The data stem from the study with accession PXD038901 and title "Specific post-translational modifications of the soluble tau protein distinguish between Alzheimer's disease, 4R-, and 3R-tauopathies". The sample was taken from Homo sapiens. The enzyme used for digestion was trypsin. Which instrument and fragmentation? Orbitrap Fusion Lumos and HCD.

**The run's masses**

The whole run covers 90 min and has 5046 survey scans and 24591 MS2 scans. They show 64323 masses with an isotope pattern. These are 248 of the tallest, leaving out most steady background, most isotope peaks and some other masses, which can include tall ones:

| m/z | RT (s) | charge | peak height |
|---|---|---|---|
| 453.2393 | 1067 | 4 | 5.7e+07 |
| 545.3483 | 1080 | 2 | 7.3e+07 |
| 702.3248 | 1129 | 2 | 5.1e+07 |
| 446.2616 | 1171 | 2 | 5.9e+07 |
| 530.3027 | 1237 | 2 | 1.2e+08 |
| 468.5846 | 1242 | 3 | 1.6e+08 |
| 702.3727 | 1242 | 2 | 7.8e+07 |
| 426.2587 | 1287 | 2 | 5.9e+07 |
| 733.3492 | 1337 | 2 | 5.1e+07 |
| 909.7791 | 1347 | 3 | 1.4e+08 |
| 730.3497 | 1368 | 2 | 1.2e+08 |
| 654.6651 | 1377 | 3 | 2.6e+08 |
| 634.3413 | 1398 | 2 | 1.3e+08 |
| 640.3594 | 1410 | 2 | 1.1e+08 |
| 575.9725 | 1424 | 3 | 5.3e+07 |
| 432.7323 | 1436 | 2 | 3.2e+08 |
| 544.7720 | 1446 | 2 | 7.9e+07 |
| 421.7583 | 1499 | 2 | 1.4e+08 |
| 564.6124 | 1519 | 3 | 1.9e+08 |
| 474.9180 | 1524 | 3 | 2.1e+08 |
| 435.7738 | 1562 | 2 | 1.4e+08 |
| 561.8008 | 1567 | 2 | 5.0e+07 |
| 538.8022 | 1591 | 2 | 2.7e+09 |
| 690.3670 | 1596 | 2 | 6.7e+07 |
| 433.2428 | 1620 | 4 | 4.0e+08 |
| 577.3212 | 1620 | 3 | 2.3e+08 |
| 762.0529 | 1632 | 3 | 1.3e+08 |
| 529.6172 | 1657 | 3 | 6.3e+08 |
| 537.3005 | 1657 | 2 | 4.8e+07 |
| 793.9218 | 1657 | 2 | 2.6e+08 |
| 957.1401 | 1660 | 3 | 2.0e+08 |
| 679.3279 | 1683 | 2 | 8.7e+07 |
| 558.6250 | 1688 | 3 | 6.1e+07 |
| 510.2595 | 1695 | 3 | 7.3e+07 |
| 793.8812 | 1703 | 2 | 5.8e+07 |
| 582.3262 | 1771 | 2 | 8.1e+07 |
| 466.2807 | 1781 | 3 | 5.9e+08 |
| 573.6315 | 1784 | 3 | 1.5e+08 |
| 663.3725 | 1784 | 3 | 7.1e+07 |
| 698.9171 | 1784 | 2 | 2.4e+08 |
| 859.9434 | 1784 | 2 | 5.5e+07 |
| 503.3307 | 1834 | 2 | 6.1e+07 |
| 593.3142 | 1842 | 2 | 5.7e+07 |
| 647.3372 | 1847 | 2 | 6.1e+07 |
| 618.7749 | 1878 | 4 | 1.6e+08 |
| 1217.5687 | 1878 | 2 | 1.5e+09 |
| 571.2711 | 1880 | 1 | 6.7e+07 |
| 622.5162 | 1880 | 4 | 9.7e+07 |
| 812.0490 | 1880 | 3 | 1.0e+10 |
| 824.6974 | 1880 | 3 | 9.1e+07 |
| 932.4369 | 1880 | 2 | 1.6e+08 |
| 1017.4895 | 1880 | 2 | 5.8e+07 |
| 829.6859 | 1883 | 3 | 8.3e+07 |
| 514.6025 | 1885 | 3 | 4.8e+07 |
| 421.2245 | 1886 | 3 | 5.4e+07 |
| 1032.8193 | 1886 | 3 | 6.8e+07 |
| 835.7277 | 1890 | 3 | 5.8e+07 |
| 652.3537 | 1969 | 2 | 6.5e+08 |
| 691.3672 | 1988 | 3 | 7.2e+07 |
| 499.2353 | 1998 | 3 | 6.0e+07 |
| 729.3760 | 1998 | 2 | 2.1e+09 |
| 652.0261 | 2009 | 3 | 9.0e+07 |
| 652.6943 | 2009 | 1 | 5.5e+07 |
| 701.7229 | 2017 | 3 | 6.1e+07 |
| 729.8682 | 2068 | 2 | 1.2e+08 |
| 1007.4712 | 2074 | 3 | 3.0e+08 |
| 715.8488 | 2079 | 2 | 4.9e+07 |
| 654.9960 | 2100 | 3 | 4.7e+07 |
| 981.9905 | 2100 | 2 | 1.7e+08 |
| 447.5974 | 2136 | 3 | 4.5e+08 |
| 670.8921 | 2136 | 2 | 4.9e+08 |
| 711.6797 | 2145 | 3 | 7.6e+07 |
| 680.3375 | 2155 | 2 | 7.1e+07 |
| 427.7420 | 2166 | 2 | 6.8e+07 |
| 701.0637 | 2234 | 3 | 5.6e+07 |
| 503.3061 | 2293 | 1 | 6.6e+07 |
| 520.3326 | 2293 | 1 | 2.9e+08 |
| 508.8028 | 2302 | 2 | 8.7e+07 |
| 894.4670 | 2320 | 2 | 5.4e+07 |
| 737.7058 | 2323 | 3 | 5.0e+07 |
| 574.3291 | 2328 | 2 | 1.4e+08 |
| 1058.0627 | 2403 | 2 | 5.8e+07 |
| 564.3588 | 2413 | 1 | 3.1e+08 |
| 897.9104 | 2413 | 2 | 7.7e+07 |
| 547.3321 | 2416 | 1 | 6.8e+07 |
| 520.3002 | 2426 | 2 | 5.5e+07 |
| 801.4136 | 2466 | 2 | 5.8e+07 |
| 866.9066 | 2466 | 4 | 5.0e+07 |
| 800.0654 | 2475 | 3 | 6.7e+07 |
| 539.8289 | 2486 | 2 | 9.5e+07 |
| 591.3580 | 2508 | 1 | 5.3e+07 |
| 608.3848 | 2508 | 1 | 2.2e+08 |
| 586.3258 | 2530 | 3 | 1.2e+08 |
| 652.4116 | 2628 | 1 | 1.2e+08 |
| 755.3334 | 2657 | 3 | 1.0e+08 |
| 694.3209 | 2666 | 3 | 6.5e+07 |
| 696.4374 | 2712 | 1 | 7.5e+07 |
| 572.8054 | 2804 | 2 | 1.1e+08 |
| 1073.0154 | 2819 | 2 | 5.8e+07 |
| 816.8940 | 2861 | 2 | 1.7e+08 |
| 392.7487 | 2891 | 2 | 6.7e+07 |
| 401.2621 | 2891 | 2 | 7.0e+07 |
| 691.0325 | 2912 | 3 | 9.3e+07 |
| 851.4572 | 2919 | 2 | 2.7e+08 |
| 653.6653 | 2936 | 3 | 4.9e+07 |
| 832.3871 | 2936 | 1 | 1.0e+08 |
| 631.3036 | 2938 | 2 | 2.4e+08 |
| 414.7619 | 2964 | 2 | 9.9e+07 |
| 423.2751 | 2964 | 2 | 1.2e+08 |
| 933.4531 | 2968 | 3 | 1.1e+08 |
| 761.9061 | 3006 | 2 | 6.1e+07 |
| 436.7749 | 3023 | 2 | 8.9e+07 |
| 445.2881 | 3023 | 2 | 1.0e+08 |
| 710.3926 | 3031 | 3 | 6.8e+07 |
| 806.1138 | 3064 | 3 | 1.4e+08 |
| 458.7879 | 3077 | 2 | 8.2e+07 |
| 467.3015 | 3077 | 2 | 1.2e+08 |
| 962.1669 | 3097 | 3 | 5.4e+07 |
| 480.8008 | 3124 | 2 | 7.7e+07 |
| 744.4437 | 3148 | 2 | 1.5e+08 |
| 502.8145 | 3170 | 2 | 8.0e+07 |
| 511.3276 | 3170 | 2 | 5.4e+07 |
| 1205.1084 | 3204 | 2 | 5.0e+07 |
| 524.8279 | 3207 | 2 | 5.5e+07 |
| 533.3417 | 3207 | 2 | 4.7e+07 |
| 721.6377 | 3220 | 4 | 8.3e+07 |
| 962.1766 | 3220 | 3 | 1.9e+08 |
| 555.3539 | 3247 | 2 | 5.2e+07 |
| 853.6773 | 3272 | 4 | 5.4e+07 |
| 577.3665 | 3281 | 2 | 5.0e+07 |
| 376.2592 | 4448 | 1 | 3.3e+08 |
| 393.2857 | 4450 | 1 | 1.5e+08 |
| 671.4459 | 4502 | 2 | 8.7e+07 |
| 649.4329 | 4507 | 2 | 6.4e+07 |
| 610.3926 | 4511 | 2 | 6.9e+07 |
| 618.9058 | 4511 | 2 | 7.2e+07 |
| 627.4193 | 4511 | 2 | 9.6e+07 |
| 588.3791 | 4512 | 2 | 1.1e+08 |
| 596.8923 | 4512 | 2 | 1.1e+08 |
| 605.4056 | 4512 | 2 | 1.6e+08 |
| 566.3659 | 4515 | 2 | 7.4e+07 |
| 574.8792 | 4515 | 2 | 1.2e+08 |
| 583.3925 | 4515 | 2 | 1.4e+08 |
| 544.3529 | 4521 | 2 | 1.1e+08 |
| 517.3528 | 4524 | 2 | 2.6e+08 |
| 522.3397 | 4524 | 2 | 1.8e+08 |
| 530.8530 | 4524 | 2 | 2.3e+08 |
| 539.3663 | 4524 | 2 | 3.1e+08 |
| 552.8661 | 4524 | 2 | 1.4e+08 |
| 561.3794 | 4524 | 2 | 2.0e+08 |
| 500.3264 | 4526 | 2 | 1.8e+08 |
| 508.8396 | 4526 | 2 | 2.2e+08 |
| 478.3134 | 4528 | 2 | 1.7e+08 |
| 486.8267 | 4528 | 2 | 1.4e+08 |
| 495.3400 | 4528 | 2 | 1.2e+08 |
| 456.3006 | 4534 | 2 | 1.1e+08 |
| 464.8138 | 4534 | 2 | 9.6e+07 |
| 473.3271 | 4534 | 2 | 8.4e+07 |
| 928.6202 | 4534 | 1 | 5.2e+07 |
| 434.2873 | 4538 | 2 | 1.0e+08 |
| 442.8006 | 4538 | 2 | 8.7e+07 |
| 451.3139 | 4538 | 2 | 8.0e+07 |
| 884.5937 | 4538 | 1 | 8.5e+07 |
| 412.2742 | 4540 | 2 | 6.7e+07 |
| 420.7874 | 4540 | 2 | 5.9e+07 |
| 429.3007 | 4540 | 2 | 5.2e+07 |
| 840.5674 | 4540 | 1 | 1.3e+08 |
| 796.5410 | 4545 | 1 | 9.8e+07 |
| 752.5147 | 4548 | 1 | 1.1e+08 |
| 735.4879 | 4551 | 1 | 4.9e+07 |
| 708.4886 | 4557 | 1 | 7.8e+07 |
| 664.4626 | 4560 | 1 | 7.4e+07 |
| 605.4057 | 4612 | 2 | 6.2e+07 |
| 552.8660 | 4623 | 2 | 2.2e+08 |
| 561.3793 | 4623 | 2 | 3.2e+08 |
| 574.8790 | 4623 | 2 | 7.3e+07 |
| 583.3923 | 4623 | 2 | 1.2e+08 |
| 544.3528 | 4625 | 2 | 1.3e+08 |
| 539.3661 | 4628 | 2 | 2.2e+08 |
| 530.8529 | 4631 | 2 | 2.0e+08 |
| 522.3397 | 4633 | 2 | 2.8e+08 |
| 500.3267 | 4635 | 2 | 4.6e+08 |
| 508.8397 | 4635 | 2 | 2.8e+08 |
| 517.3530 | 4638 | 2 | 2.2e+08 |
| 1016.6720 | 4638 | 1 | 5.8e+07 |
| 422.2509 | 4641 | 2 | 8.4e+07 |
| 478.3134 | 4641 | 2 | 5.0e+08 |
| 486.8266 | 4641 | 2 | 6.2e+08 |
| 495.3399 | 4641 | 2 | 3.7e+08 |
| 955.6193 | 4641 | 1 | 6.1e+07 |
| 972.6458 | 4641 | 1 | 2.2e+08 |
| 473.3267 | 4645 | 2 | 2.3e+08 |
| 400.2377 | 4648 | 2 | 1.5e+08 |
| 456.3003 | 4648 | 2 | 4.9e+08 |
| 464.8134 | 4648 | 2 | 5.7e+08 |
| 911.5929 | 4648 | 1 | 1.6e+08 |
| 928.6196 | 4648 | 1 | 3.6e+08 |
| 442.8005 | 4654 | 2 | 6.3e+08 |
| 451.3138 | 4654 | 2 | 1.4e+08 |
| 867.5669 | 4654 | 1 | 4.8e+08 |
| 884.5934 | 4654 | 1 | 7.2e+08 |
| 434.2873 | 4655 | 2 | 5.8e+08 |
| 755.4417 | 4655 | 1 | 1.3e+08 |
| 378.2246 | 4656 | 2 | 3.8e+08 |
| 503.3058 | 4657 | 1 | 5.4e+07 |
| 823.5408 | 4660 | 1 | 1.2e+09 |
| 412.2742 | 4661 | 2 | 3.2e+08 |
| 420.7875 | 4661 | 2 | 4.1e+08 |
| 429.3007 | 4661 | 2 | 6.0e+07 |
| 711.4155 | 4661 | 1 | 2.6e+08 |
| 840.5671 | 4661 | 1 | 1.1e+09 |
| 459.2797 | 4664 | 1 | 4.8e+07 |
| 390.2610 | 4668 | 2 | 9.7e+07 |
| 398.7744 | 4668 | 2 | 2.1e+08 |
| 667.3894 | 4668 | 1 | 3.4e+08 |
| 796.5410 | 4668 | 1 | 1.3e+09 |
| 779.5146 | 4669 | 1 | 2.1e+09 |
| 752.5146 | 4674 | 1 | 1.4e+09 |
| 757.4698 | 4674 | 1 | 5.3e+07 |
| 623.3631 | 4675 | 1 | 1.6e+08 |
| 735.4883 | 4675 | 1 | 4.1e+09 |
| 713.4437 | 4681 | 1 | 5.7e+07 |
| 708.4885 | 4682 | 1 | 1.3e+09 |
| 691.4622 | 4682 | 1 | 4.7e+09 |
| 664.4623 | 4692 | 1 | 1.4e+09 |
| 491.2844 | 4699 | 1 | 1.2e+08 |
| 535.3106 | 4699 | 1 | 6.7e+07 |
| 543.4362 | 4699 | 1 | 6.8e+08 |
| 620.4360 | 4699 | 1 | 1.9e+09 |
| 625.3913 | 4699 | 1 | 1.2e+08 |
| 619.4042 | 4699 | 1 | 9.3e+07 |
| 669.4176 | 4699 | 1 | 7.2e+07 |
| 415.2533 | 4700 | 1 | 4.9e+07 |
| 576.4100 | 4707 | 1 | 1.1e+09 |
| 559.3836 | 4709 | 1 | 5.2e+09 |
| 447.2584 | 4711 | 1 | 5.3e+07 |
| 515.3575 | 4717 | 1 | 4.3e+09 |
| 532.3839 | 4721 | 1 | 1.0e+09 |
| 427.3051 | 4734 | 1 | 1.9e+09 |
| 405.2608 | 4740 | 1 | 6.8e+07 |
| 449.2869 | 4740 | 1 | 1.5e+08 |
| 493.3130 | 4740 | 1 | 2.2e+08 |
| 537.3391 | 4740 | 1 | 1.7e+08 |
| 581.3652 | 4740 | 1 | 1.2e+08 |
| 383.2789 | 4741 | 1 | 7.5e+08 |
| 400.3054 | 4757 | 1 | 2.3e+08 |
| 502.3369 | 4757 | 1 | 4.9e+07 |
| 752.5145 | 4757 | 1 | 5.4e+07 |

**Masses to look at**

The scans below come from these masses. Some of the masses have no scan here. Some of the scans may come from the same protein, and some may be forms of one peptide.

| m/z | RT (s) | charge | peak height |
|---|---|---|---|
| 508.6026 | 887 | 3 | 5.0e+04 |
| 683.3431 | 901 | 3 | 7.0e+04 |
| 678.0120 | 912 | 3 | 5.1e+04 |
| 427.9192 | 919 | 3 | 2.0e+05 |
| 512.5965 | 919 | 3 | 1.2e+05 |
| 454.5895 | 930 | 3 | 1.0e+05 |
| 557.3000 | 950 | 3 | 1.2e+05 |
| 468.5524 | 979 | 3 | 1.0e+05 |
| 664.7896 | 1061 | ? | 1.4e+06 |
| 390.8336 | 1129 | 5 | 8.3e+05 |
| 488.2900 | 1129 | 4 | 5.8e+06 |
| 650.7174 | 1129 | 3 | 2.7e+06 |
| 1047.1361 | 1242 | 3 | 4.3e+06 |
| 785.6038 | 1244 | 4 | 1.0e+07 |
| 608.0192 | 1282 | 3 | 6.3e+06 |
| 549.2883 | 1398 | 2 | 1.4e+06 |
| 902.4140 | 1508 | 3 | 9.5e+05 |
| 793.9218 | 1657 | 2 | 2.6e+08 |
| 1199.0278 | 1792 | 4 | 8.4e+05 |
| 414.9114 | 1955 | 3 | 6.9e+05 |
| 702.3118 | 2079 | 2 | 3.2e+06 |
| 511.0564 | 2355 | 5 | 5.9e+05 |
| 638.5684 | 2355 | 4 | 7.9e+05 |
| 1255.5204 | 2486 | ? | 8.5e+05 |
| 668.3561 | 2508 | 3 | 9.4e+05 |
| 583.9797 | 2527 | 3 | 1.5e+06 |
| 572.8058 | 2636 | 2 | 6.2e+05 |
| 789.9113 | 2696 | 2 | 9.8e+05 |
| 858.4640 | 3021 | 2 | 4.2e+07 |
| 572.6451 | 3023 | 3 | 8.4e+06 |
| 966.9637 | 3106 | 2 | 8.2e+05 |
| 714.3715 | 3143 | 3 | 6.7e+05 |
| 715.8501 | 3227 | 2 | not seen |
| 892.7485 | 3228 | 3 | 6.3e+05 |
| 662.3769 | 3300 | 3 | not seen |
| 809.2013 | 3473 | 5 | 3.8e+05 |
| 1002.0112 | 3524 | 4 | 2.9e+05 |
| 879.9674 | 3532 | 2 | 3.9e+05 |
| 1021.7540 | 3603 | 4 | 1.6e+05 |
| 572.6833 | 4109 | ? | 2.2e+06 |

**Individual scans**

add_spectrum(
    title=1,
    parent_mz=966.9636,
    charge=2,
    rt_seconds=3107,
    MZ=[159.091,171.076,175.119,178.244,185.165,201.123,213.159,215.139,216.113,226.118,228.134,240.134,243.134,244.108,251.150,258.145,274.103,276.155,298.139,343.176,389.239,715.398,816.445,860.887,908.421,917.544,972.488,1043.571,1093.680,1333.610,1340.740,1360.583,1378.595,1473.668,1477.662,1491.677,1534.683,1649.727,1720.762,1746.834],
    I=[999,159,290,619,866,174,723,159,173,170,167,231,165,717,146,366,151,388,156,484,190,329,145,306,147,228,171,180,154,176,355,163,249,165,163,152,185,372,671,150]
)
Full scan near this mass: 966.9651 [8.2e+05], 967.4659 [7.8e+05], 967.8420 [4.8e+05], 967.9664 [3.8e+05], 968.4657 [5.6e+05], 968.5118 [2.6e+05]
Peaks accounted for: none
Best candidate: no confident match

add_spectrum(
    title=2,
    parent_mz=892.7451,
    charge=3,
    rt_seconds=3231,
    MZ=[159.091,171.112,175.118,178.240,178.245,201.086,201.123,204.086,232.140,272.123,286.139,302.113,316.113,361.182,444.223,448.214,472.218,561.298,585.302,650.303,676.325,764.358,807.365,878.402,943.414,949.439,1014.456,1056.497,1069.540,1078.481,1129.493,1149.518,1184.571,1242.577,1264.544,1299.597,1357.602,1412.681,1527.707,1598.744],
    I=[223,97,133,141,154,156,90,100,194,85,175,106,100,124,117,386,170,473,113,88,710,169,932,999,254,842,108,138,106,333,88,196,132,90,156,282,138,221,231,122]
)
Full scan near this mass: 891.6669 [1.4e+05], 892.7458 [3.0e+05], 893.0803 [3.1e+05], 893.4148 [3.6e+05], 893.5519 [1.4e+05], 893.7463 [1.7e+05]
Peaks accounted for:
ion	m/z
y8+	878.402
y7+	807.365
y9+	949.439
y6+	676.325
y5+	561.298
y4+	448.214
y10+	1078.481
b11+	1299.597
b13+	1527.707
Imm-W	159.091
b12+	1412.681
y11+	1149.518
y2+	232.140
b3+	286.139
b4+	472.218
b13++	764.358
AE internal	201.086
y12+	1264.544
y1+	175.118
b10+	1184.571
y3+	361.182
b14+	1598.744
a4+	444.223
b5+	585.302
b9+	1069.540
DW internal	302.113
DAE internal	316.113
b2+	171.112
IS internal	201.123
b11++	650.303
AEA internal	272.123
Best candidate: AVDWIFSHIDDLDAEAAMDISEGR
Match probability: 0.99
Source protein: Ubiquitin carboxyl-terminal hydrolase 5 (USP5, P45974)

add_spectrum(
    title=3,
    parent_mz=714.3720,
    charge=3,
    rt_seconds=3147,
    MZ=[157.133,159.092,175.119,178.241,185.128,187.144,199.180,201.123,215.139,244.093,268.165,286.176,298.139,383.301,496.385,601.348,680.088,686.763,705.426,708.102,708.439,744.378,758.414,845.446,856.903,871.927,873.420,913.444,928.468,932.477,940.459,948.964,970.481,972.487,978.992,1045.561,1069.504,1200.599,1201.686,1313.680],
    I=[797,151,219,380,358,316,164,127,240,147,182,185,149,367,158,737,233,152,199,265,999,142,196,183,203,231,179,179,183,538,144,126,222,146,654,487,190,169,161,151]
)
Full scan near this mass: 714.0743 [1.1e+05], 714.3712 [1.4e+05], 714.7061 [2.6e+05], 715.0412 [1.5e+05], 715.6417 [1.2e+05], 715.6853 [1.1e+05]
Peaks accounted for:
ion	m/z
a2+	157.133
y16++	978.992
b2+	185.128
y14++	871.927
y16-NH3++	970.481
b3+	286.176
y15++	928.468
b3-H2O+	268.165
y10+	1200.599
Imm-W	159.092
y11+	1313.680
b16-NH3++	940.459
b16++	948.964
Best candidate: ALTLDQWLEQHKGDFNLL
Match probability: 0.90
Source protein: NmrA-like family domain-containing protein 1 (NMRAL1, Q9HBL8)

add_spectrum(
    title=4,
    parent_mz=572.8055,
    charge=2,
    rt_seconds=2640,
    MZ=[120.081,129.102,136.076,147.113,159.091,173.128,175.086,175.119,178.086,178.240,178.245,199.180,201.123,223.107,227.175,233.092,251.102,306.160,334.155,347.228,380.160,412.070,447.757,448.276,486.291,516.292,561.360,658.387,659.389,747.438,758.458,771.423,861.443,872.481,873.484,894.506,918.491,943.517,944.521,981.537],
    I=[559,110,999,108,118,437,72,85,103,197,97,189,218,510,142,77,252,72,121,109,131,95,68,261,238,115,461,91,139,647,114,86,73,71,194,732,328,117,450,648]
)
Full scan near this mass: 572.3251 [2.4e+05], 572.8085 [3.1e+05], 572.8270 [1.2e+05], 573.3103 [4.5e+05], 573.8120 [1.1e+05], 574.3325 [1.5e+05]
Peaks accounted for:
ion	m/z
Imm-Y	136.076
y7+	894.506
y8+	981.537
y6+	747.438
Imm-F	120.081
a2+	223.107
y5+	561.360
TV-CO internal	173.128
y4+	448.276
b2+	251.102
TV internal	201.123
b3-H2O+	380.160
FW internal	334.155
Imm-W	159.091
y1-H2O+	129.102
y3+	347.228
y1+	147.113
b2-H2O+	233.092
FW-CO internal	306.160
y7++	447.757
Best candidate: YSFWLTTVK
Match probability: 0.99
Source protein: Collagen alpha-4(IV) chain (COL4A4, P53420)

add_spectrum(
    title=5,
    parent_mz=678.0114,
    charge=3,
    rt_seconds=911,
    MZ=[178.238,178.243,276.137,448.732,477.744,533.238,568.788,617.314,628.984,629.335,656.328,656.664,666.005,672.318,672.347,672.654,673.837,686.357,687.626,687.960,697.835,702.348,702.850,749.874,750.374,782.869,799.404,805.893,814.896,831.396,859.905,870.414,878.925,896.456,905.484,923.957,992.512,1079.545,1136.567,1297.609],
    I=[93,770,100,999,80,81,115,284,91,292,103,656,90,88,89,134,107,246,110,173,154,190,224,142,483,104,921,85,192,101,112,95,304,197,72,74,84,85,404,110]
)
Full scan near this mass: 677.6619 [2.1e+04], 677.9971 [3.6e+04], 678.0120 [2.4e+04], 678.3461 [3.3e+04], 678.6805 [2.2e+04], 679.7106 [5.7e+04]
Peaks accounted for:
ion	m/z
y10++	448.732
y9+	799.404
b13+	1136.567
y7+	629.335
b14++	617.314
y8+	686.357
b16++ isotope	702.850
y10+	896.456
b19++	814.896
b16++	702.348
y16++	697.835
b13++	568.788
y20++	859.905
y15+	1297.609
b15++	673.837
y18++	782.869
y19++	831.396
b19-H2O++	805.893
b12+	1079.545
b11+	992.512
y21++	923.957
b10+	905.484
Best candidate: GKKGPP(+15.99)GPP(+15.99)GSSGPP(+15.99)GPAGATGR
Match probability: 0.70
Source protein: Collagen alpha-4(IV) chain (COL4A4, P53420), if the peptide is right

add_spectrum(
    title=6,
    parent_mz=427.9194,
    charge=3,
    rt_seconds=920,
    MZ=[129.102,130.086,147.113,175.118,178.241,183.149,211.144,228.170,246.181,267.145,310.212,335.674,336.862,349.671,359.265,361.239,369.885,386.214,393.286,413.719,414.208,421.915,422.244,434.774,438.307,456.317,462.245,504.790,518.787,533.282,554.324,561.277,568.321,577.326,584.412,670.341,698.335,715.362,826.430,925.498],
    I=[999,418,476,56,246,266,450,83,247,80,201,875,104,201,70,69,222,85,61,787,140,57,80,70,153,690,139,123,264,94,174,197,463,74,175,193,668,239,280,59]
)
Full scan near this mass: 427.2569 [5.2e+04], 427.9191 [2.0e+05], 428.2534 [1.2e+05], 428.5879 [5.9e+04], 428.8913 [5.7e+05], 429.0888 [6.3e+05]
Peaks accounted for:
ion	m/z
y1-H2O+	129.102
b7++	413.719
y4+	456.317
b6+	698.335
y1+	147.113
b10++	568.321
PL internal	211.144
y1-NH3+	130.086
b7+	826.430
PL-CO internal	183.149
b9++	518.787
y2+	246.181
PLV internal	310.212
b6++	349.671
b5+	561.277
a6+	670.341
y5+	584.412
y4-H2O+	438.307
b4+	414.208
b8++	462.245
a5+	533.282
a4+	386.214
y2-H2O+	228.170
precursor-NH3+++	422.244
y3+	359.265
y7++	434.774
y6++	361.239
precursor-H2O+++	421.915
Best candidate: AGREFHKPLVK
Match probability: 0.99
Source protein: Cytoplasmic polyadenylation element-binding protein 2 (CPEB2, Q7Z5Q1) (or a close relative)

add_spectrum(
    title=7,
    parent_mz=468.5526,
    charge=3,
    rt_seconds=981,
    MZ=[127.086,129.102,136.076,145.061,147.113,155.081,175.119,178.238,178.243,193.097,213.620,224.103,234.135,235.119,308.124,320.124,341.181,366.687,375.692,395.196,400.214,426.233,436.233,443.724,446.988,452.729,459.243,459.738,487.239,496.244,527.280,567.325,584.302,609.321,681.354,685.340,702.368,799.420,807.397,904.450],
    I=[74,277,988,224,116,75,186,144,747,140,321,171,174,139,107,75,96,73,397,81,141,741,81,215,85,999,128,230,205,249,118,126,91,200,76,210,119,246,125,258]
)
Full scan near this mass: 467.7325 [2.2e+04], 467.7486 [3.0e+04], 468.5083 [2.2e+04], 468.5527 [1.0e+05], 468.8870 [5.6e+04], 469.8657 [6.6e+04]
Peaks accounted for:
ion	m/z
y10-H2O++	452.729
Imm-Y	136.076
y4+	426.233
y8-H2O++	375.692
y4++	213.620
y10-H2O+	904.450
y11-H2O++	496.244
b2+	145.061
y9-H2O+	807.397
y5+	527.280
b3+	308.124
y7++	341.181
y6+	584.302
y7+	681.354
PG internal	155.081
PG-CO internal	127.086
Best candidate: SGYSSPGSPGTPGSR(+10.01)
Match probability: 0.90
Source protein: Microtubule-associated protein tau (MAPT, P10636)

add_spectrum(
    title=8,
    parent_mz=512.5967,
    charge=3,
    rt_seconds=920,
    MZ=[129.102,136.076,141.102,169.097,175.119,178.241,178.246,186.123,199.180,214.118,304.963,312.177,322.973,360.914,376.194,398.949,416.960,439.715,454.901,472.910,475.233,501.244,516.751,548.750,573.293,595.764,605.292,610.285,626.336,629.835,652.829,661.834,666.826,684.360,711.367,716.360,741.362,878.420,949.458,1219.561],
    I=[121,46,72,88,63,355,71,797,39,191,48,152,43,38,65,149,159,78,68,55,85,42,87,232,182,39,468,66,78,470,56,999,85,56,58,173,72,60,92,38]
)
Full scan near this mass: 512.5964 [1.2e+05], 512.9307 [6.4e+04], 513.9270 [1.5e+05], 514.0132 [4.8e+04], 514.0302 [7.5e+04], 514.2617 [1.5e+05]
Peaks accounted for:
ion	m/z
y11++	661.834
a2+	186.123
y11-CH4SO++	629.835
y10++	605.292
y9++	548.750
b2+	214.118
y10-CH4SO++	573.293
y2+	312.177
y8+	949.458
y9-CH4SO++	516.751
y8++	475.233
y7++	439.715
y5+	626.336
y6+	741.362
y1+	175.119
y7+	878.420
y12++	711.367
y11-H2O++	652.829
Best candidate: NVILM(+15.99)AHDGKEHR
Match probability: 0.99
Source protein: WD repeat-containing protein 7 (WDR7, Q9Y4E6)

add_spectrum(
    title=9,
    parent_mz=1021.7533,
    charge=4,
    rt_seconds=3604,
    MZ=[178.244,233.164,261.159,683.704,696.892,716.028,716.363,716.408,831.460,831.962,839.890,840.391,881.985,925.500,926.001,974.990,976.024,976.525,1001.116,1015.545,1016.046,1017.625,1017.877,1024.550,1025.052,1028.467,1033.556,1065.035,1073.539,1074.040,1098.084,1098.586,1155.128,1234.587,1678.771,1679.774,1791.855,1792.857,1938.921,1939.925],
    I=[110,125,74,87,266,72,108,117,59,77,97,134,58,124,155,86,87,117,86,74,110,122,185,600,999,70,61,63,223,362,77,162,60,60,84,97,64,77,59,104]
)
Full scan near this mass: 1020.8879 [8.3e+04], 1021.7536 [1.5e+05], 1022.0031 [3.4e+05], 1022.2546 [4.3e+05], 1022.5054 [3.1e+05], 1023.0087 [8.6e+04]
Peaks accounted for:
ion	m/z
y18-H3PO4++ isotope	1025.052
y18-H3PO4++	1024.550
y18++ isotope	1074.040
y11++	696.892
y18++	1073.539
y19-H3PO4++ isotope	1098.586
y16-H3PO4++ isotope	926.001
b14++ isotope	840.391
a2+	233.164
y16-H3PO4++	925.500
y6+	716.408
y17-H3PO4++ isotope	976.525
y18+++ isotope	716.363
b16+ isotope	1939.925
b14+ isotope	1679.774
b14++	839.890
y17-H3PO4++	976.024
b14+	1678.771
b15+ isotope	1792.857
y19-H3PO4++	1098.084
y14-H3PO4++ isotope	831.962
b2+	261.159
y18+++	716.028
b15+	1791.855
y18-NH3++	1065.035
b10+	1234.587
b16+	1938.921
y14-H3PO4++	831.460
y15-H3PO4++	881.985
Best candidate: LFDQFFGEHLLESDLFPTSTSLS(+79.97)PFYLRPPSFLR
Match probability: 0.60
Next best: LFDQFFGEHLLESDLFPTSTS(+79.97)LSPFYLRPPSFLR - 0.25
The peaks do not settle the modification site.
Source protein: Alpha-crystallin B chain (CRYAB, P02511)

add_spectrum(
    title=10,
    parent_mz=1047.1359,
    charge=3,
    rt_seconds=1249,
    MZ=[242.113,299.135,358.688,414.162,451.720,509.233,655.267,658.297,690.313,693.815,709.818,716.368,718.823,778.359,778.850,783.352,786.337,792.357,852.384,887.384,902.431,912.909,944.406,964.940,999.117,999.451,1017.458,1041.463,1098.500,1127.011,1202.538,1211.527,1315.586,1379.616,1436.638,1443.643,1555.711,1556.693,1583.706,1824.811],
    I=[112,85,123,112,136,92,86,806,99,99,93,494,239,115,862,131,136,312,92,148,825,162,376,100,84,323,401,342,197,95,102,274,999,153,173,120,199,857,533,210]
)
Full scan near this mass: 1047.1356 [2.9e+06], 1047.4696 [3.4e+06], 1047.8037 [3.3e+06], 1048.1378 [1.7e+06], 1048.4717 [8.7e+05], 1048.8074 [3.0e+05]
Peaks accounted for: none
Best candidate: unidentified

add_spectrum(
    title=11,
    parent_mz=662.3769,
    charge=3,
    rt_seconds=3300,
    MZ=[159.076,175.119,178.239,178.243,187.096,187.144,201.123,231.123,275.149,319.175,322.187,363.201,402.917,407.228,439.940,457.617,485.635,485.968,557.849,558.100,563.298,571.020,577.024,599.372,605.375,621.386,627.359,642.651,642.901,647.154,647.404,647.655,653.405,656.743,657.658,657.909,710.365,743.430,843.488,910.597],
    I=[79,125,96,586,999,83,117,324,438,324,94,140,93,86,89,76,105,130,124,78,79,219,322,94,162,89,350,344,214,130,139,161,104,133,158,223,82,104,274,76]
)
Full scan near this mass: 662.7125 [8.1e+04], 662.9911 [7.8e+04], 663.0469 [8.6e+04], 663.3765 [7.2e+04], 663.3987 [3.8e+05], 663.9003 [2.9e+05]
Peaks accounted for:
ion	m/z
y15++	843.488
y13++	743.430
a2+	159.076
Best candidate: DAISLAIKDIKEAIEEVK
Match probability: 0.60
Source protein: Amyloid-beta A4 precursor protein-binding family A member 1 (APBA1, Q02410), if the peptide is right

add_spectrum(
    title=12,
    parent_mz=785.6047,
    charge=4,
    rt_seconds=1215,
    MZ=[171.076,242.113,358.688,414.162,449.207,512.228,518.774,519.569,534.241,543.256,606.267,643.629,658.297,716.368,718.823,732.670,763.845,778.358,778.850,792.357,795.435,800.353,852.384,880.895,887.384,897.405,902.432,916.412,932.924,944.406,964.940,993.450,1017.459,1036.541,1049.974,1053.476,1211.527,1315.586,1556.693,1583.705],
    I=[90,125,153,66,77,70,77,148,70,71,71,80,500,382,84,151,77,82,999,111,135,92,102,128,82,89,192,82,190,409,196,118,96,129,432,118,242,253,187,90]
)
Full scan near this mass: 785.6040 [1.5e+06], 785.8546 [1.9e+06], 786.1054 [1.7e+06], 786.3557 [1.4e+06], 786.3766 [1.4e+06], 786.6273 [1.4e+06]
Peaks accounted for: none
Best candidate: unassigned

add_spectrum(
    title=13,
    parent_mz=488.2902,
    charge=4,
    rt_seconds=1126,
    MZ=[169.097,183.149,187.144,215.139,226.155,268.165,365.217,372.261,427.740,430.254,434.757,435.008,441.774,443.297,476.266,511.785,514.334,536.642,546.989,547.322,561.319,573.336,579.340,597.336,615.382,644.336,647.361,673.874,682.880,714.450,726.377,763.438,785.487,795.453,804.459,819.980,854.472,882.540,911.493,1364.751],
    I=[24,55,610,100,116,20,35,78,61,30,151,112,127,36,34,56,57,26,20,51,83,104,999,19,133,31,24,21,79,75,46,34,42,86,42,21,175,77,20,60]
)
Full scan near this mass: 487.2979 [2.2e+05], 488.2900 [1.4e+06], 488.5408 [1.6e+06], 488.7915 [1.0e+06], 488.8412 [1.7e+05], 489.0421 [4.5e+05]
Peaks accounted for:
ion	m/z
y16+++	579.340
a2+	187.144
y16++++	434.757
y6+	615.382
y9++	441.774
KP internal	226.155
y16++++ isotope	435.008
b2+	215.139
y3+	372.261
y9+	882.540
y7+	714.450
y5+	514.334
PITREE internal	726.377
y8+	785.487
y4+	443.297
y14++	763.438
PA internal	169.097
y15++	819.980
PAV internal	268.165
y15+++	546.989
PITRE internal	597.336
Best candidate: TIPITREEKPAVTAAPKK
Match probability: 0.99
Source protein: Alpha-crystallin B chain (CRYAB, P02511)

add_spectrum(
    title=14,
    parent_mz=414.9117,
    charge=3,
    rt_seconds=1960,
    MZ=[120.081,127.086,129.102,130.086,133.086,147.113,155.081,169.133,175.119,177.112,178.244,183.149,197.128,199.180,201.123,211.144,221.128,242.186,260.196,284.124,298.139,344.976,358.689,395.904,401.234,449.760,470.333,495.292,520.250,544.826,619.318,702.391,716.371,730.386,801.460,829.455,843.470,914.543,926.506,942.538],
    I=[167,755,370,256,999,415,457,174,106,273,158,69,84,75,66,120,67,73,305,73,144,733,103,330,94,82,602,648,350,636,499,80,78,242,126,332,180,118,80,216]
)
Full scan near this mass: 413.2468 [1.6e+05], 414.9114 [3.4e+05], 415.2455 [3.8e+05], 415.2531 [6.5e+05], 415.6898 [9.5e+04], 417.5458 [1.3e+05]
Peaks accounted for:
ion	m/z
a2+	127.086
y8++	495.292
y9++	544.826
y4+	470.333
b2+	155.081
y1+	147.113
y1-H2O+	129.102
TFRD internal	520.250
y10+++	395.904
y2+	260.196
y1-NH3+	130.086
Imm-F	120.081
PVTFRD internal	716.371
y2-H2O+	242.186
Best candidate: GPVTFRDPLLK
Match probability: 0.99
Source protein: SH3 and multiple ankyrin repeat domains protein 3 (SHANK3, Q9BYB0)

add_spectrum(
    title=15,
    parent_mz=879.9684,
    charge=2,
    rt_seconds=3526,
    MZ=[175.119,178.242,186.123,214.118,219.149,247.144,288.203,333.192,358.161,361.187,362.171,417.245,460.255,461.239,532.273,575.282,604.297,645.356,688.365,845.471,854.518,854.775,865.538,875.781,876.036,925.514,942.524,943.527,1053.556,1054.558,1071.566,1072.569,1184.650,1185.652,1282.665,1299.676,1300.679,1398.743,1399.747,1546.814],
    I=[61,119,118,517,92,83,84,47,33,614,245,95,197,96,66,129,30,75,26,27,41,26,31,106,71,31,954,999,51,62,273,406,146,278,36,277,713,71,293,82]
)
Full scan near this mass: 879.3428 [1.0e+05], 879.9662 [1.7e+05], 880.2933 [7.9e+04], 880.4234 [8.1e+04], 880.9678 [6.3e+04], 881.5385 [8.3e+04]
Peaks accounted for:
ion	m/z
y8+ isotope	943.527
y8+	942.524
b3+	361.187
b2+	214.118
y11+	1299.676
y9+	1071.566
FVD internal	362.171
b4+	460.255
y10+	1184.650
b5+	575.282
a2+	186.123
VFVD internal	461.239
y3+	417.245
VF-CO internal	219.149
y2+	288.203
VF internal	247.144
y5+	645.356
y12+	1398.743
y4+	532.273
y9-H2O+ isotope	1054.558
y1+	175.119
y9-H2O+	1053.556
a3+	333.192
DLE internal	358.161
y7+	845.471
b6+	688.365
Best candidate: (+43.01)-AVFVDLEPTVIDEIR
Match probability: 0.90
Source protein: Tubulin alpha-4A chain (TUBA4A, P68366)

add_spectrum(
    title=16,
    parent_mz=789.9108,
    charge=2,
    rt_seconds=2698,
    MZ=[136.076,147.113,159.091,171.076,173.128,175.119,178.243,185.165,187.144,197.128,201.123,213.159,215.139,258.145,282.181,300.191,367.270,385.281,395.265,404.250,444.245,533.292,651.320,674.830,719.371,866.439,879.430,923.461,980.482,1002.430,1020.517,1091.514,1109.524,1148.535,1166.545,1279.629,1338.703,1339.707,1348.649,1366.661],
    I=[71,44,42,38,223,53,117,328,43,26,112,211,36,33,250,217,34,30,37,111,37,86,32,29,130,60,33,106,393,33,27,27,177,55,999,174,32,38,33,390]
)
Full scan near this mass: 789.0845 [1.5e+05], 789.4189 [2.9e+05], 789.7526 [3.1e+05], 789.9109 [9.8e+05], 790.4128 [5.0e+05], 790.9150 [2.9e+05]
Peaks accounted for:
ion	m/z
y11+	1166.545
y9+	980.482
y13+	1366.661
a2+	185.165
b3-H2O+	282.181
LS-CO internal	173.128
b3+	300.191
b2+	213.159
y10+	1109.524
y12+	1279.629
y6+	719.371
LS internal	201.123
y4+	404.250
y8+	923.461
y5+	533.292
y7+	866.439
y11-H2O+	1148.535
y1+	147.113
Imm-W	159.091
b4-H2O+	395.265
y13-H2O+	1348.649
SIG internal	258.145
y13-H2O++	674.830
y10-H2O+	1091.514
Best candidate: VLSIGEGGFWEGTVK
Match probability: 0.99
Source protein: SH3 and multiple ankyrin repeat domains protein 3 (SHANK3, Q9BYB0)

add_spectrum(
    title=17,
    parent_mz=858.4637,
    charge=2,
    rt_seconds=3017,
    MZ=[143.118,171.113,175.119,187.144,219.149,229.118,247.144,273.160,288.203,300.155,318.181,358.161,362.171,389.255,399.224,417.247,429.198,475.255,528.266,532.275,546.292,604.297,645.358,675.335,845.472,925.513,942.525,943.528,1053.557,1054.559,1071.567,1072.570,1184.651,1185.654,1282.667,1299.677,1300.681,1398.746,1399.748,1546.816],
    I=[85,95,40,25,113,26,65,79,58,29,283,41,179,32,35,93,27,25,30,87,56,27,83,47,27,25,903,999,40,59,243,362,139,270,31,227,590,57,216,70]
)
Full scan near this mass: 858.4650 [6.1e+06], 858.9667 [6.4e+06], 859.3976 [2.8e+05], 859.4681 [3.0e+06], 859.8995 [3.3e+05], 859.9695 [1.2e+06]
Compared with scan 15, this peptide measures about 43.01 Da lighter. The peaks in common include scan 15's y1+, y2+, y7+, y8+ and y12+. Moved by the same mass: scan 15's b2+ to 171.113, b3+ to 318.181, b4+ to 417.247, b5+ to 532.275, b6+ to 645.358.
Peaks accounted for:
ion	m/z
y8+ isotope	943.528
y8+	942.525
b3+	318.181
b10+	1071.567
b12+	1299.677
FVD internal	362.171
b11+	1184.651
VF-CO internal	219.149
b2+	171.113
b4+	417.247
b5+	532.275
a2+	143.118
b6+	645.358
VF internal	247.144
y2+	288.203
y12+	1398.746
DLE internal	358.161
b10-H2O+	1053.557
y1+	175.119
a4+	389.255
y7+	845.472
DL internal	229.118
FVDL internal	475.255
Best candidate: AVFVDLEPTVIDEIR
Match probability: 0.99
Source protein: Tubulin alpha-4A chain (TUBA4A, P68366)

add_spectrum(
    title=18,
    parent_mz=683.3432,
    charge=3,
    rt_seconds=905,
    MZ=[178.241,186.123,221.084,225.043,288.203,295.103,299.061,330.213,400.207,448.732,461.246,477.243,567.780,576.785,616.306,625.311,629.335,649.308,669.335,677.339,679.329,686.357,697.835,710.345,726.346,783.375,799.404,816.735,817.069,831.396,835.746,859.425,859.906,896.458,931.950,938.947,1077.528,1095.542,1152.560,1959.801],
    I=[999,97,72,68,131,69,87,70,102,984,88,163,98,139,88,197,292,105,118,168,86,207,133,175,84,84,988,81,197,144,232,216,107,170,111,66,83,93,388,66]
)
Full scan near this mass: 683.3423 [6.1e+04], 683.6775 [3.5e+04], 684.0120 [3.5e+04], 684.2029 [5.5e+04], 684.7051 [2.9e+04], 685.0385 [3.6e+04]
Peaks accounted for: none
Best candidate: unidentified

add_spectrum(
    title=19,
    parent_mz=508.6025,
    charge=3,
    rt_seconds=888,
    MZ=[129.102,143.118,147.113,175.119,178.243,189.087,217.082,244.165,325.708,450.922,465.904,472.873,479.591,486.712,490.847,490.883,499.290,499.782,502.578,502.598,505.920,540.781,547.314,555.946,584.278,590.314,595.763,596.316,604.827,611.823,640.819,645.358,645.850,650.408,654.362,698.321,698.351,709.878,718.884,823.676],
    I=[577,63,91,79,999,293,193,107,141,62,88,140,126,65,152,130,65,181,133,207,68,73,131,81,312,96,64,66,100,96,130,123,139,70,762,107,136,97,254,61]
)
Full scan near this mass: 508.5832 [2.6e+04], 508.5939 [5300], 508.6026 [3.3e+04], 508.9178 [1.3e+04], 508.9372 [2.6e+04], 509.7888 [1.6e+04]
Peaks accounted for:
ion	m/z
y11++	654.362
y1-H2O+	129.102
b10++	584.278
a2+	189.087
y12++	718.884
precursor-H2O+++	502.598
b2+	217.082
y5++	325.708
y11-NH3++	645.850
y9++	547.314
b11++	640.819
y12+++	479.591
y11-H2O++	645.358
y2+	244.165
y10++	604.827
y12-H2O++	709.878
y1+	147.113
y5+	650.408
y10-NH3++	596.316
Best candidate: SEVDRGTEHRIPK
Match probability: 0.99
Source protein: PDZ domain-containing protein 2 (PDZD2, O15018)

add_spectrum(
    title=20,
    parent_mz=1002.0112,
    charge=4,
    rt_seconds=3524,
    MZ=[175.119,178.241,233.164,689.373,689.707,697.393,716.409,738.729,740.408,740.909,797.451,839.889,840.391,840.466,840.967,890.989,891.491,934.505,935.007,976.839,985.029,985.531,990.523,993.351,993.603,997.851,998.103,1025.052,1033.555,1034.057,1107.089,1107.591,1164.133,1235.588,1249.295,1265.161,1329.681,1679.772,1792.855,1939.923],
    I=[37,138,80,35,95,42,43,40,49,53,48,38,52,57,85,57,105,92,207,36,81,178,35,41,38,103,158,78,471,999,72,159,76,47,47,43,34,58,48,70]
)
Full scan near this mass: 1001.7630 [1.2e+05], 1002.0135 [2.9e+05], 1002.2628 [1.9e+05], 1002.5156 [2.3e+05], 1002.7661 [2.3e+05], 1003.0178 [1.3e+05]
Peaks accounted for: none
Best candidate: not identified

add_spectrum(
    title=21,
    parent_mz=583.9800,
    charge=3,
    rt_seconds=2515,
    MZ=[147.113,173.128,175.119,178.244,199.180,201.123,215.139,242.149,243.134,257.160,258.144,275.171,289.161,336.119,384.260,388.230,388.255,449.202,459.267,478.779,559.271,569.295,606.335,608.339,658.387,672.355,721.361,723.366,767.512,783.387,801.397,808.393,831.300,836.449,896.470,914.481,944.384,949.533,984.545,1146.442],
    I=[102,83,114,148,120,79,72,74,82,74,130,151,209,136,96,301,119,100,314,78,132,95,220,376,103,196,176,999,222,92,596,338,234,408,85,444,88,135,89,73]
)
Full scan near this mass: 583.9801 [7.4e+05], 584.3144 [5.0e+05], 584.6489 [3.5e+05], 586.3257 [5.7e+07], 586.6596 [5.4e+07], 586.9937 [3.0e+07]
Peaks accounted for:
ion	m/z
y6+	723.366
b7+	801.397
b8+	914.481
y7+	836.449
y5+	608.339
b6+	672.355
y2+	275.171
N(+0.98)GY internal	336.119
y8+	949.533
b5+	559.271
y2-NH3+	258.144
y3+	388.255
y1+	147.113
IN(+0.98)GY internal	449.202
b7-H2O+	783.387
b8-H2O+	896.470
LE internal	243.134
y2-H2O+	257.160
IQ internal	242.149
LE-CO internal	215.139
Best candidate: TKEEALELIN(+0.98)GYIQK
Match probability: 0.99
Source protein: Peptidyl-prolyl cis-trans isomerase NIMA-interacting 1 (PIN1, Q13526)

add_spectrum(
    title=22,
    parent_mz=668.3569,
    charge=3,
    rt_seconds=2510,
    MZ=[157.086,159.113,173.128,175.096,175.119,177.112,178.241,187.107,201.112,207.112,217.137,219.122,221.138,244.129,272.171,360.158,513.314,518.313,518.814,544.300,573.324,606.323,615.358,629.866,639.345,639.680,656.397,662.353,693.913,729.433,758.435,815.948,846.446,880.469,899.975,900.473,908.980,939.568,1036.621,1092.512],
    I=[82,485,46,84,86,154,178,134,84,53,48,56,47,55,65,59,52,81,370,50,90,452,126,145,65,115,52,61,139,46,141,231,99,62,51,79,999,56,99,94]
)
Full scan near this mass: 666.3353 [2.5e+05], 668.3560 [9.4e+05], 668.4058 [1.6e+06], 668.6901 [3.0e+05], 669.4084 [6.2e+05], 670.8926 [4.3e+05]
Peaks accounted for:
ion	m/z
y16++	908.980
a2+	159.113
y16+++	606.323
y14++	815.948
y11++	629.866
y13++	758.435
y12++	693.913
b2+	187.107
y17+++ isotope	639.680
y10++	573.324
y1+	175.119
y16-NH3++	900.473
y17+++	639.345
y2+	272.171
y15++	880.469
precursor-H2O+++	662.353
b3+	244.129
y16-H2O++	899.975
Best candidate: SVGEDEKLASLLEGRFPR
Match probability: 0.99
Source protein: SH3 and multiple ankyrin repeat domains protein 3 (SHANK3, Q9BYB0)

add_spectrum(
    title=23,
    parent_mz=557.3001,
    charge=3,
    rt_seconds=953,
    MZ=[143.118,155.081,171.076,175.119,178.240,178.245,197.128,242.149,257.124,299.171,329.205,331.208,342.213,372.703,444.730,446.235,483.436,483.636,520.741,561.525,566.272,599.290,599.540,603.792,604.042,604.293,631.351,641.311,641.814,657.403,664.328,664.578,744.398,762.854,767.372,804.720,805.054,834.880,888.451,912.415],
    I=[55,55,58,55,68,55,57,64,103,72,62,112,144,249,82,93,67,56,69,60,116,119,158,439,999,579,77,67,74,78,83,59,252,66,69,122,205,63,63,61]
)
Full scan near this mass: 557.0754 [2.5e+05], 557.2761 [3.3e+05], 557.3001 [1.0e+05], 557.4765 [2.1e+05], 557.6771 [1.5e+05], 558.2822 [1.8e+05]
Peaks accounted for:
ion	m/z
y6+	657.403
y6++	329.205
Best candidate: SGKSPSPSPTSPGSLRK
Match probability: 0.60
Source protein: Serine/threonine-protein kinase DCLK1 (DCLK1, O15075), if the peptide is right

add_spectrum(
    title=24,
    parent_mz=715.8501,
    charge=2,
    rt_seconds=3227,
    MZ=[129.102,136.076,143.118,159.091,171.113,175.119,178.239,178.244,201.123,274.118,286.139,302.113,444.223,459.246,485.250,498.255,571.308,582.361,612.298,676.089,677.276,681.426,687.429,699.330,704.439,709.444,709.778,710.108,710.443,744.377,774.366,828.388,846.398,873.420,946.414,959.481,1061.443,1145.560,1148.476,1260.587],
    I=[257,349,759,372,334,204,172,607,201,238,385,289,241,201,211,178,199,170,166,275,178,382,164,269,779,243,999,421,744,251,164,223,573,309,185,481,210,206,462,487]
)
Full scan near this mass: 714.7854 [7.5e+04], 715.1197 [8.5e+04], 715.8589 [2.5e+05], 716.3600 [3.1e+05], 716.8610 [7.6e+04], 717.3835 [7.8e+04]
Peaks accounted for:
ion	m/z
a2+	143.118
y7+	846.398
y10+	1260.587
y8+	959.481
b3+	286.139
Imm-W	159.091
b2+	171.113
y6+	699.330
y7-H2O+	828.388
IFSH internal	485.250
y9+	1145.560
y5+	612.298
Best candidate: AVDWIFSHIDDL
Match probability: 0.99
Source protein: Ubiquitin carboxyl-terminal hydrolase 5 (USP5, P45974)

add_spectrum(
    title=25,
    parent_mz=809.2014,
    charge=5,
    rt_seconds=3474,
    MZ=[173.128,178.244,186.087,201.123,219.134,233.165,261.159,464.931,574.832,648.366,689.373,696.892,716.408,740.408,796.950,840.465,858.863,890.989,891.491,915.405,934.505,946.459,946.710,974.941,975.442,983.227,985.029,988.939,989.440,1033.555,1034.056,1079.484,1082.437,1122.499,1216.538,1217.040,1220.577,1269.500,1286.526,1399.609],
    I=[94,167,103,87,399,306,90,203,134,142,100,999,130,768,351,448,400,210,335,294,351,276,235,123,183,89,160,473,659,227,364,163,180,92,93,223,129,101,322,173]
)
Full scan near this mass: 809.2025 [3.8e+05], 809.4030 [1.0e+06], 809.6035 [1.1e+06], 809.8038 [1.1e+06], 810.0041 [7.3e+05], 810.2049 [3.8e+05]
Peaks accounted for:
ion	m/z
y11++	696.892
y12++	740.408
b16++ isotope	989.440
b16++	988.939
y14++	840.465
b14++	858.863
y18++ isotope	1034.056
y16++	934.505
y13++	796.950
y15++ isotope	891.491
a2+	233.165
b15++	915.405
y18++	1033.555
b21-NH3++	1217.040
y15++	890.989
y11+++	464.931
b18-NH3++	1079.484
y17++	985.029
y10++	648.366
y9++	574.832
y6+	716.408
y18+++	689.373
SL-CO internal	173.128
b21-H2O++	1216.538
b19-H2O++	1122.499
b2+	261.159
SL internal	201.123
Best candidate: LFDQFFGEHLLESDLFPTSTSLSPFYLRPPSFLR and a potassium ion in place of a proton (+37.956 Da), position not fixed by the fragments
Match probability: 0.40
Source protein: Alpha-crystallin B chain (CRYAB, P02511), if the peptide is right

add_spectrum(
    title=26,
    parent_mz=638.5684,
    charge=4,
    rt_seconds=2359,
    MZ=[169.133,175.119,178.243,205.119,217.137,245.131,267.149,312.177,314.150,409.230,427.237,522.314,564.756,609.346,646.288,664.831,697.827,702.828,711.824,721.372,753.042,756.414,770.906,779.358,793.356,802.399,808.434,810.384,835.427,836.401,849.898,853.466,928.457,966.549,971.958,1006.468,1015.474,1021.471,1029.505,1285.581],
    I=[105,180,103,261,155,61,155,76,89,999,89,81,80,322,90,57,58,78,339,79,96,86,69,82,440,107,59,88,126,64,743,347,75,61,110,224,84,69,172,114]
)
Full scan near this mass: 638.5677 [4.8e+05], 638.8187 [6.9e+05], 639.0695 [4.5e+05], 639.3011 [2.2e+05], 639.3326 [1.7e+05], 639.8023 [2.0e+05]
Peaks accounted for:
ion	m/z
y3+	409.230
b13++	849.898
b12++	793.356
y7+	853.466
b11++	711.824
y5+	609.346
y3++	205.119
b16-H2O++	1006.468
y1+	175.119
a2+	267.149
b10+	1285.581
b15++	971.958
y18+++	753.042
y7++	427.237
y6+	756.414
b16++	1015.474
y4+	522.314
y2+	312.177
b8+	1021.471
y8+	966.549
Best candidate: FFTREPQDTYHYLPFSLPHR
Match probability: 0.99
Source protein: Clusterin (CLU, P10909)

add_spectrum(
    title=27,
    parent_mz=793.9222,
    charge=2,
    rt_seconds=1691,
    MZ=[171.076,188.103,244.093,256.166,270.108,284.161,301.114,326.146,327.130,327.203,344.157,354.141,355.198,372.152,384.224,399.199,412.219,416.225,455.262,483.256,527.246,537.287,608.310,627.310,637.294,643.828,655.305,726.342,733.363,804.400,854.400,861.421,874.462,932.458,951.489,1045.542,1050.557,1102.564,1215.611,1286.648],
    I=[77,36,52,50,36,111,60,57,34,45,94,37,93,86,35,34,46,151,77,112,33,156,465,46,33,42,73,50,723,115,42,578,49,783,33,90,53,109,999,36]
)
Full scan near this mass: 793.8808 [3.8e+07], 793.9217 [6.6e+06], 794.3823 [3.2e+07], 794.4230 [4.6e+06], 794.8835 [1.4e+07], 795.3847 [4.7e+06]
Peaks accounted for:
ion	m/z
y6+	537.287
b10+	1050.557
y9+	874.462
b9+	951.489
Best candidate: IGSLDNITHVPGGGNK(+8.01)
Match probability: 0.30
Source protein: Microtubule-associated protein tau (MAPT, P10636), if the peptide is right

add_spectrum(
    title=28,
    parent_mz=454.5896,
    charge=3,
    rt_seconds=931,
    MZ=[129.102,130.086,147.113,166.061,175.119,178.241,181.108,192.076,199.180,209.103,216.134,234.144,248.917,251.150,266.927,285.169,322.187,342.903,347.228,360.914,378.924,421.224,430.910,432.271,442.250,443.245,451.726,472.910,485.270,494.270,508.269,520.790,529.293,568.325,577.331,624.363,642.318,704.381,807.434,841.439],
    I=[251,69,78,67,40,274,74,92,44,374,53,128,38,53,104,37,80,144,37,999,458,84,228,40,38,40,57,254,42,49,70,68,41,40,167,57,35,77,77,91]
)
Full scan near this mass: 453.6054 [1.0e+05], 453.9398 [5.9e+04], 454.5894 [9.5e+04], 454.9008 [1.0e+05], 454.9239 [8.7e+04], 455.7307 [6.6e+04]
Peaks accounted for:
ion	m/z
b2+	209.103
y1-H2O+	129.102
y11+++	430.910
y10++	577.331
y2+	234.144
y7+	841.439
y7++	421.224
b3+	322.187
y1+	147.113
y6+	704.381
a2+	181.108
b9++	508.269
y1-NH3+	130.086
y9++	520.790
b8++	451.726
y2-H2O+	216.134
y8++	485.270
y10-H2O++	568.325
y3+	347.228
Best candidate: AHLAKHDELISK
Match probability: 0.99
Source protein: Protein yippee-like 4 (YPEL4, Q96NS1)

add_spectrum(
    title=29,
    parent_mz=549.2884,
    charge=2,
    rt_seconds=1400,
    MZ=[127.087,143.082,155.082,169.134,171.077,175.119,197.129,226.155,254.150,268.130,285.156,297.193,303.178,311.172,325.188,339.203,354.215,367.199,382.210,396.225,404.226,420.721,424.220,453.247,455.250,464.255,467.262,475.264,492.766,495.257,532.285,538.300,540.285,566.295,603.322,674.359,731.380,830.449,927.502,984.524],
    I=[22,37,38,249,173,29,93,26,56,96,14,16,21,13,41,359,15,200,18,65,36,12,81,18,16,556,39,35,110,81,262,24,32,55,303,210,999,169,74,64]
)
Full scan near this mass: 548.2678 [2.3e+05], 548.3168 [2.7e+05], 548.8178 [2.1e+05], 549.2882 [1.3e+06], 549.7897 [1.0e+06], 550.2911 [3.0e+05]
Peaks accounted for:
ion	m/z
y4+	404.226
y5+	475.264
precursor-H2O++	540.285
y1+	175.119
y10-H2O++	420.721
Best candidate: APAGPAGTAGTAR
Match probability: 0.55
Source protein: Isoform 2 of Phorbol-12-myristate-13-acetate-induced protein 1 (PMAIP1, Q13794-2), if the peptide is right

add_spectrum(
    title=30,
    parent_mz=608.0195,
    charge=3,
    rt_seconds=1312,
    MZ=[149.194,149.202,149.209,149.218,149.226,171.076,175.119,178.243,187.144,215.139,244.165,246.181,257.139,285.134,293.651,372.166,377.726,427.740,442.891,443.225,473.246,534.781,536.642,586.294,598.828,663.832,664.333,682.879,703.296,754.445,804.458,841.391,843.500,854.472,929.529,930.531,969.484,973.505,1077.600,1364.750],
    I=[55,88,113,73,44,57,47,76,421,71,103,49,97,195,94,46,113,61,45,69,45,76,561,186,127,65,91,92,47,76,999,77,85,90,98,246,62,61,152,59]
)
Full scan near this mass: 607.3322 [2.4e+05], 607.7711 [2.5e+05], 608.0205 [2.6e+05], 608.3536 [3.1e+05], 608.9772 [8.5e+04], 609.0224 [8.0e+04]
Relative to scan 13, this peptide measures about 128.10 Da lighter. The peaks in common include scan 13's b2+. Shifted by that mass, divided by the ion's charge: scan 13's y3+ to 244.165 (y2+ here), y9+ to 754.445 (y8+ here), y9++ to 377.726 (y8++ here), y16+++ to 536.642 (y15+++ here).
Peaks accounted for:
ion	m/z
y15++	804.458
y15+++	536.642
a2+	187.144
y8++	377.726
y2+	244.165
y8+	754.445
b2+	215.139
Best candidate: TIPITREEKPAVTAAPK
Match probability: 0.60
Source protein: Alpha-crystallin B chain (CRYAB, P02511), if the peptide is right

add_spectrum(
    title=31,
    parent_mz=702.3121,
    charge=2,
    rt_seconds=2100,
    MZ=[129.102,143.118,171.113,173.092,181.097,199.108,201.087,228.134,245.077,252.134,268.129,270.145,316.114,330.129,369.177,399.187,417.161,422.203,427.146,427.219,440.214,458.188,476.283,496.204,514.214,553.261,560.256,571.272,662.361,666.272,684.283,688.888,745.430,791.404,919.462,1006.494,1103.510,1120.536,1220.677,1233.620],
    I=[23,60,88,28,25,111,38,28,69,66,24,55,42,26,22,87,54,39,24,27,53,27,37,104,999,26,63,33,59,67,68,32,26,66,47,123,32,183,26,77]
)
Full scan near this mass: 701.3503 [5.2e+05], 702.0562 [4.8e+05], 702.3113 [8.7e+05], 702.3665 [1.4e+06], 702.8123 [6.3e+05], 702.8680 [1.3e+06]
Peaks accounted for:
ion	m/z
y2-H2O+	245.077
y5+	560.256
b2+	201.087
b6+	571.272
a2+	173.092
b5+	458.188
b3+	330.129
b6-H2O+	553.261
Best candidate: AEEAGIGDTPSLED
Match probability: 0.90
Source protein: Microtubule-associated protein tau (MAPT, P10636)

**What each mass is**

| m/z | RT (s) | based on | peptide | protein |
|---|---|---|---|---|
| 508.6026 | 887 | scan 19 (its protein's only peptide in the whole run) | SEVDRGTEHRIPK | PDZD2 (rests on one peptide) |
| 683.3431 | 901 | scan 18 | unlabelled | - |
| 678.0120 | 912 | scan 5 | GKKGPP(+15.99)GPP(+15.99)GSSGPP(+15.99)GPAGATGR (uncertain) | COL4A4, if the peptide is right |
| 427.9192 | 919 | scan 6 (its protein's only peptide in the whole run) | AGREFHKPLVK | CPEB2 (or a close relative) (rests on one peptide) |
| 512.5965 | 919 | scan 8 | NVILM(+15.99)AHDGKEHR | WDR7 |
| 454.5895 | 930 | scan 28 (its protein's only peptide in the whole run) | AHLAKHDELISK | YPEL4 (rests on one peptide) |
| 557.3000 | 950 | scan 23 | SGKSPSPSPTSPGSLRK (uncertain) | DCLK1, if the peptide is right |
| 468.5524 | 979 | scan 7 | SGYSSPGSPGTPGSR(+10.01) | MAPT |
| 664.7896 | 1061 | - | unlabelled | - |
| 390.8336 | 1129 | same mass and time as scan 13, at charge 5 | TIPITREEKPAVTAAPKK | CRYAB |
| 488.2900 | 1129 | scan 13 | TIPITREEKPAVTAAPKK | CRYAB |
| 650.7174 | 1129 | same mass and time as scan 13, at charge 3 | TIPITREEKPAVTAAPKK | CRYAB |
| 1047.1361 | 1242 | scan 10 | unlabelled | - |
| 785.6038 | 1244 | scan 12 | unlabelled | - |
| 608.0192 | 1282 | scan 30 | TIPITREEKPAVTAAPK (uncertain) | CRYAB, if the peptide is right |
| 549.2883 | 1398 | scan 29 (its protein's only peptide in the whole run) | APAGPAGTAGTAR (uncertain) | PMAIP1, if the peptide is right (rests on one peptide) |
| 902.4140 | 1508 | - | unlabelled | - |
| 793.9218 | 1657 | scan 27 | IGSLDNITHVPGGGNK(+8.01) (only a guess) | MAPT, if the peptide is right |
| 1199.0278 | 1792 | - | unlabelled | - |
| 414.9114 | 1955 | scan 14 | GPVTFRDPLLK | SHANK3 |
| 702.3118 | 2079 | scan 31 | AEEAGIGDTPSLED | MAPT |
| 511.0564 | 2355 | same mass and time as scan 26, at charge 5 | FFTREPQDTYHYLPFSLPHR | CLU |
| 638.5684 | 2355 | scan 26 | FFTREPQDTYHYLPFSLPHR | CLU |
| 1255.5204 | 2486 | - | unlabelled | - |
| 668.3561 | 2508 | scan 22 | SVGEDEKLASLLEGRFPR | SHANK3 |
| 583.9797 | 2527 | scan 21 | TKEEALELIN(+0.98)GYIQK | PIN1 |
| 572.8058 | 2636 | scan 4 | YSFWLTTVK | COL4A4 |
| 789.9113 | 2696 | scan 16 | VLSIGEGGFWEGTVK | SHANK3 |
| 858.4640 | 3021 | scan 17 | AVFVDLEPTVIDEIR | TUBA4A |
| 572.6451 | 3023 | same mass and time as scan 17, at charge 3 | AVFVDLEPTVIDEIR | TUBA4A |
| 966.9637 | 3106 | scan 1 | unlabelled | - |
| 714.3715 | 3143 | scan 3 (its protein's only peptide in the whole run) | ALTLDQWLEQHKGDFNLL | NMRAL1 (rests on one peptide) |
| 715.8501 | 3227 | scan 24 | AVDWIFSHIDDL | USP5 |
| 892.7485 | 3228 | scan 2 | AVDWIFSHIDDLDAEAAMDISEGR | USP5 |
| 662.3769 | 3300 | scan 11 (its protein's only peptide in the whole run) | DAISLAIKDIKEAIEEVK (uncertain) | APBA1, if the peptide is right (rests on one peptide) |
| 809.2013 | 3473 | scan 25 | LFDQFFGEHLLESDLFPTSTSLSPFYLRPPSFLR + a potassium ion in place of a proton (+37.956 Da) (site open) (only a guess) | CRYAB, if the peptide is right |
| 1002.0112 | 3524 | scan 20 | unlabelled | - |
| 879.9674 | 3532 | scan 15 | (+43.01)-AVFVDLEPTVIDEIR | TUBA4A |
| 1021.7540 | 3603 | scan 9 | LFDQFFGEHLLESDLFPTSTSLS(+79.97)PFYLRPPSFLR (site uncertain) | CRYAB |
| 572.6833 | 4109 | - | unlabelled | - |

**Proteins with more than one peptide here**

- Scans 2 and 24: 2 peptides of Ubiquitin carboxyl-terminal hydrolase 5 (USP5, P45974). These scans cover residues 755-778 of its 858 residues.
- Scans 7 and 31: 2 peptides of Microtubule-associated protein tau (MAPT, P10636). These scans cover residues 103-116 and 512-526 of its 758 residues. Scan 27 may belong here too.
- Scans 9 and 13: 2 peptides of Alpha-crystallin B chain (CRYAB, P02511). These scans cover residues 23-56 and 158-175 of its 175 residues. Scans 25 and 30 may belong here too.
- Scans 14, 16 and 22: 3 peptides of SH3 and multiple ankyrin repeat domains protein 3 (SHANK3, Q9BYB0). These scans cover residues 575-589, 857-874 and 1500-1510 of its 1806 residues.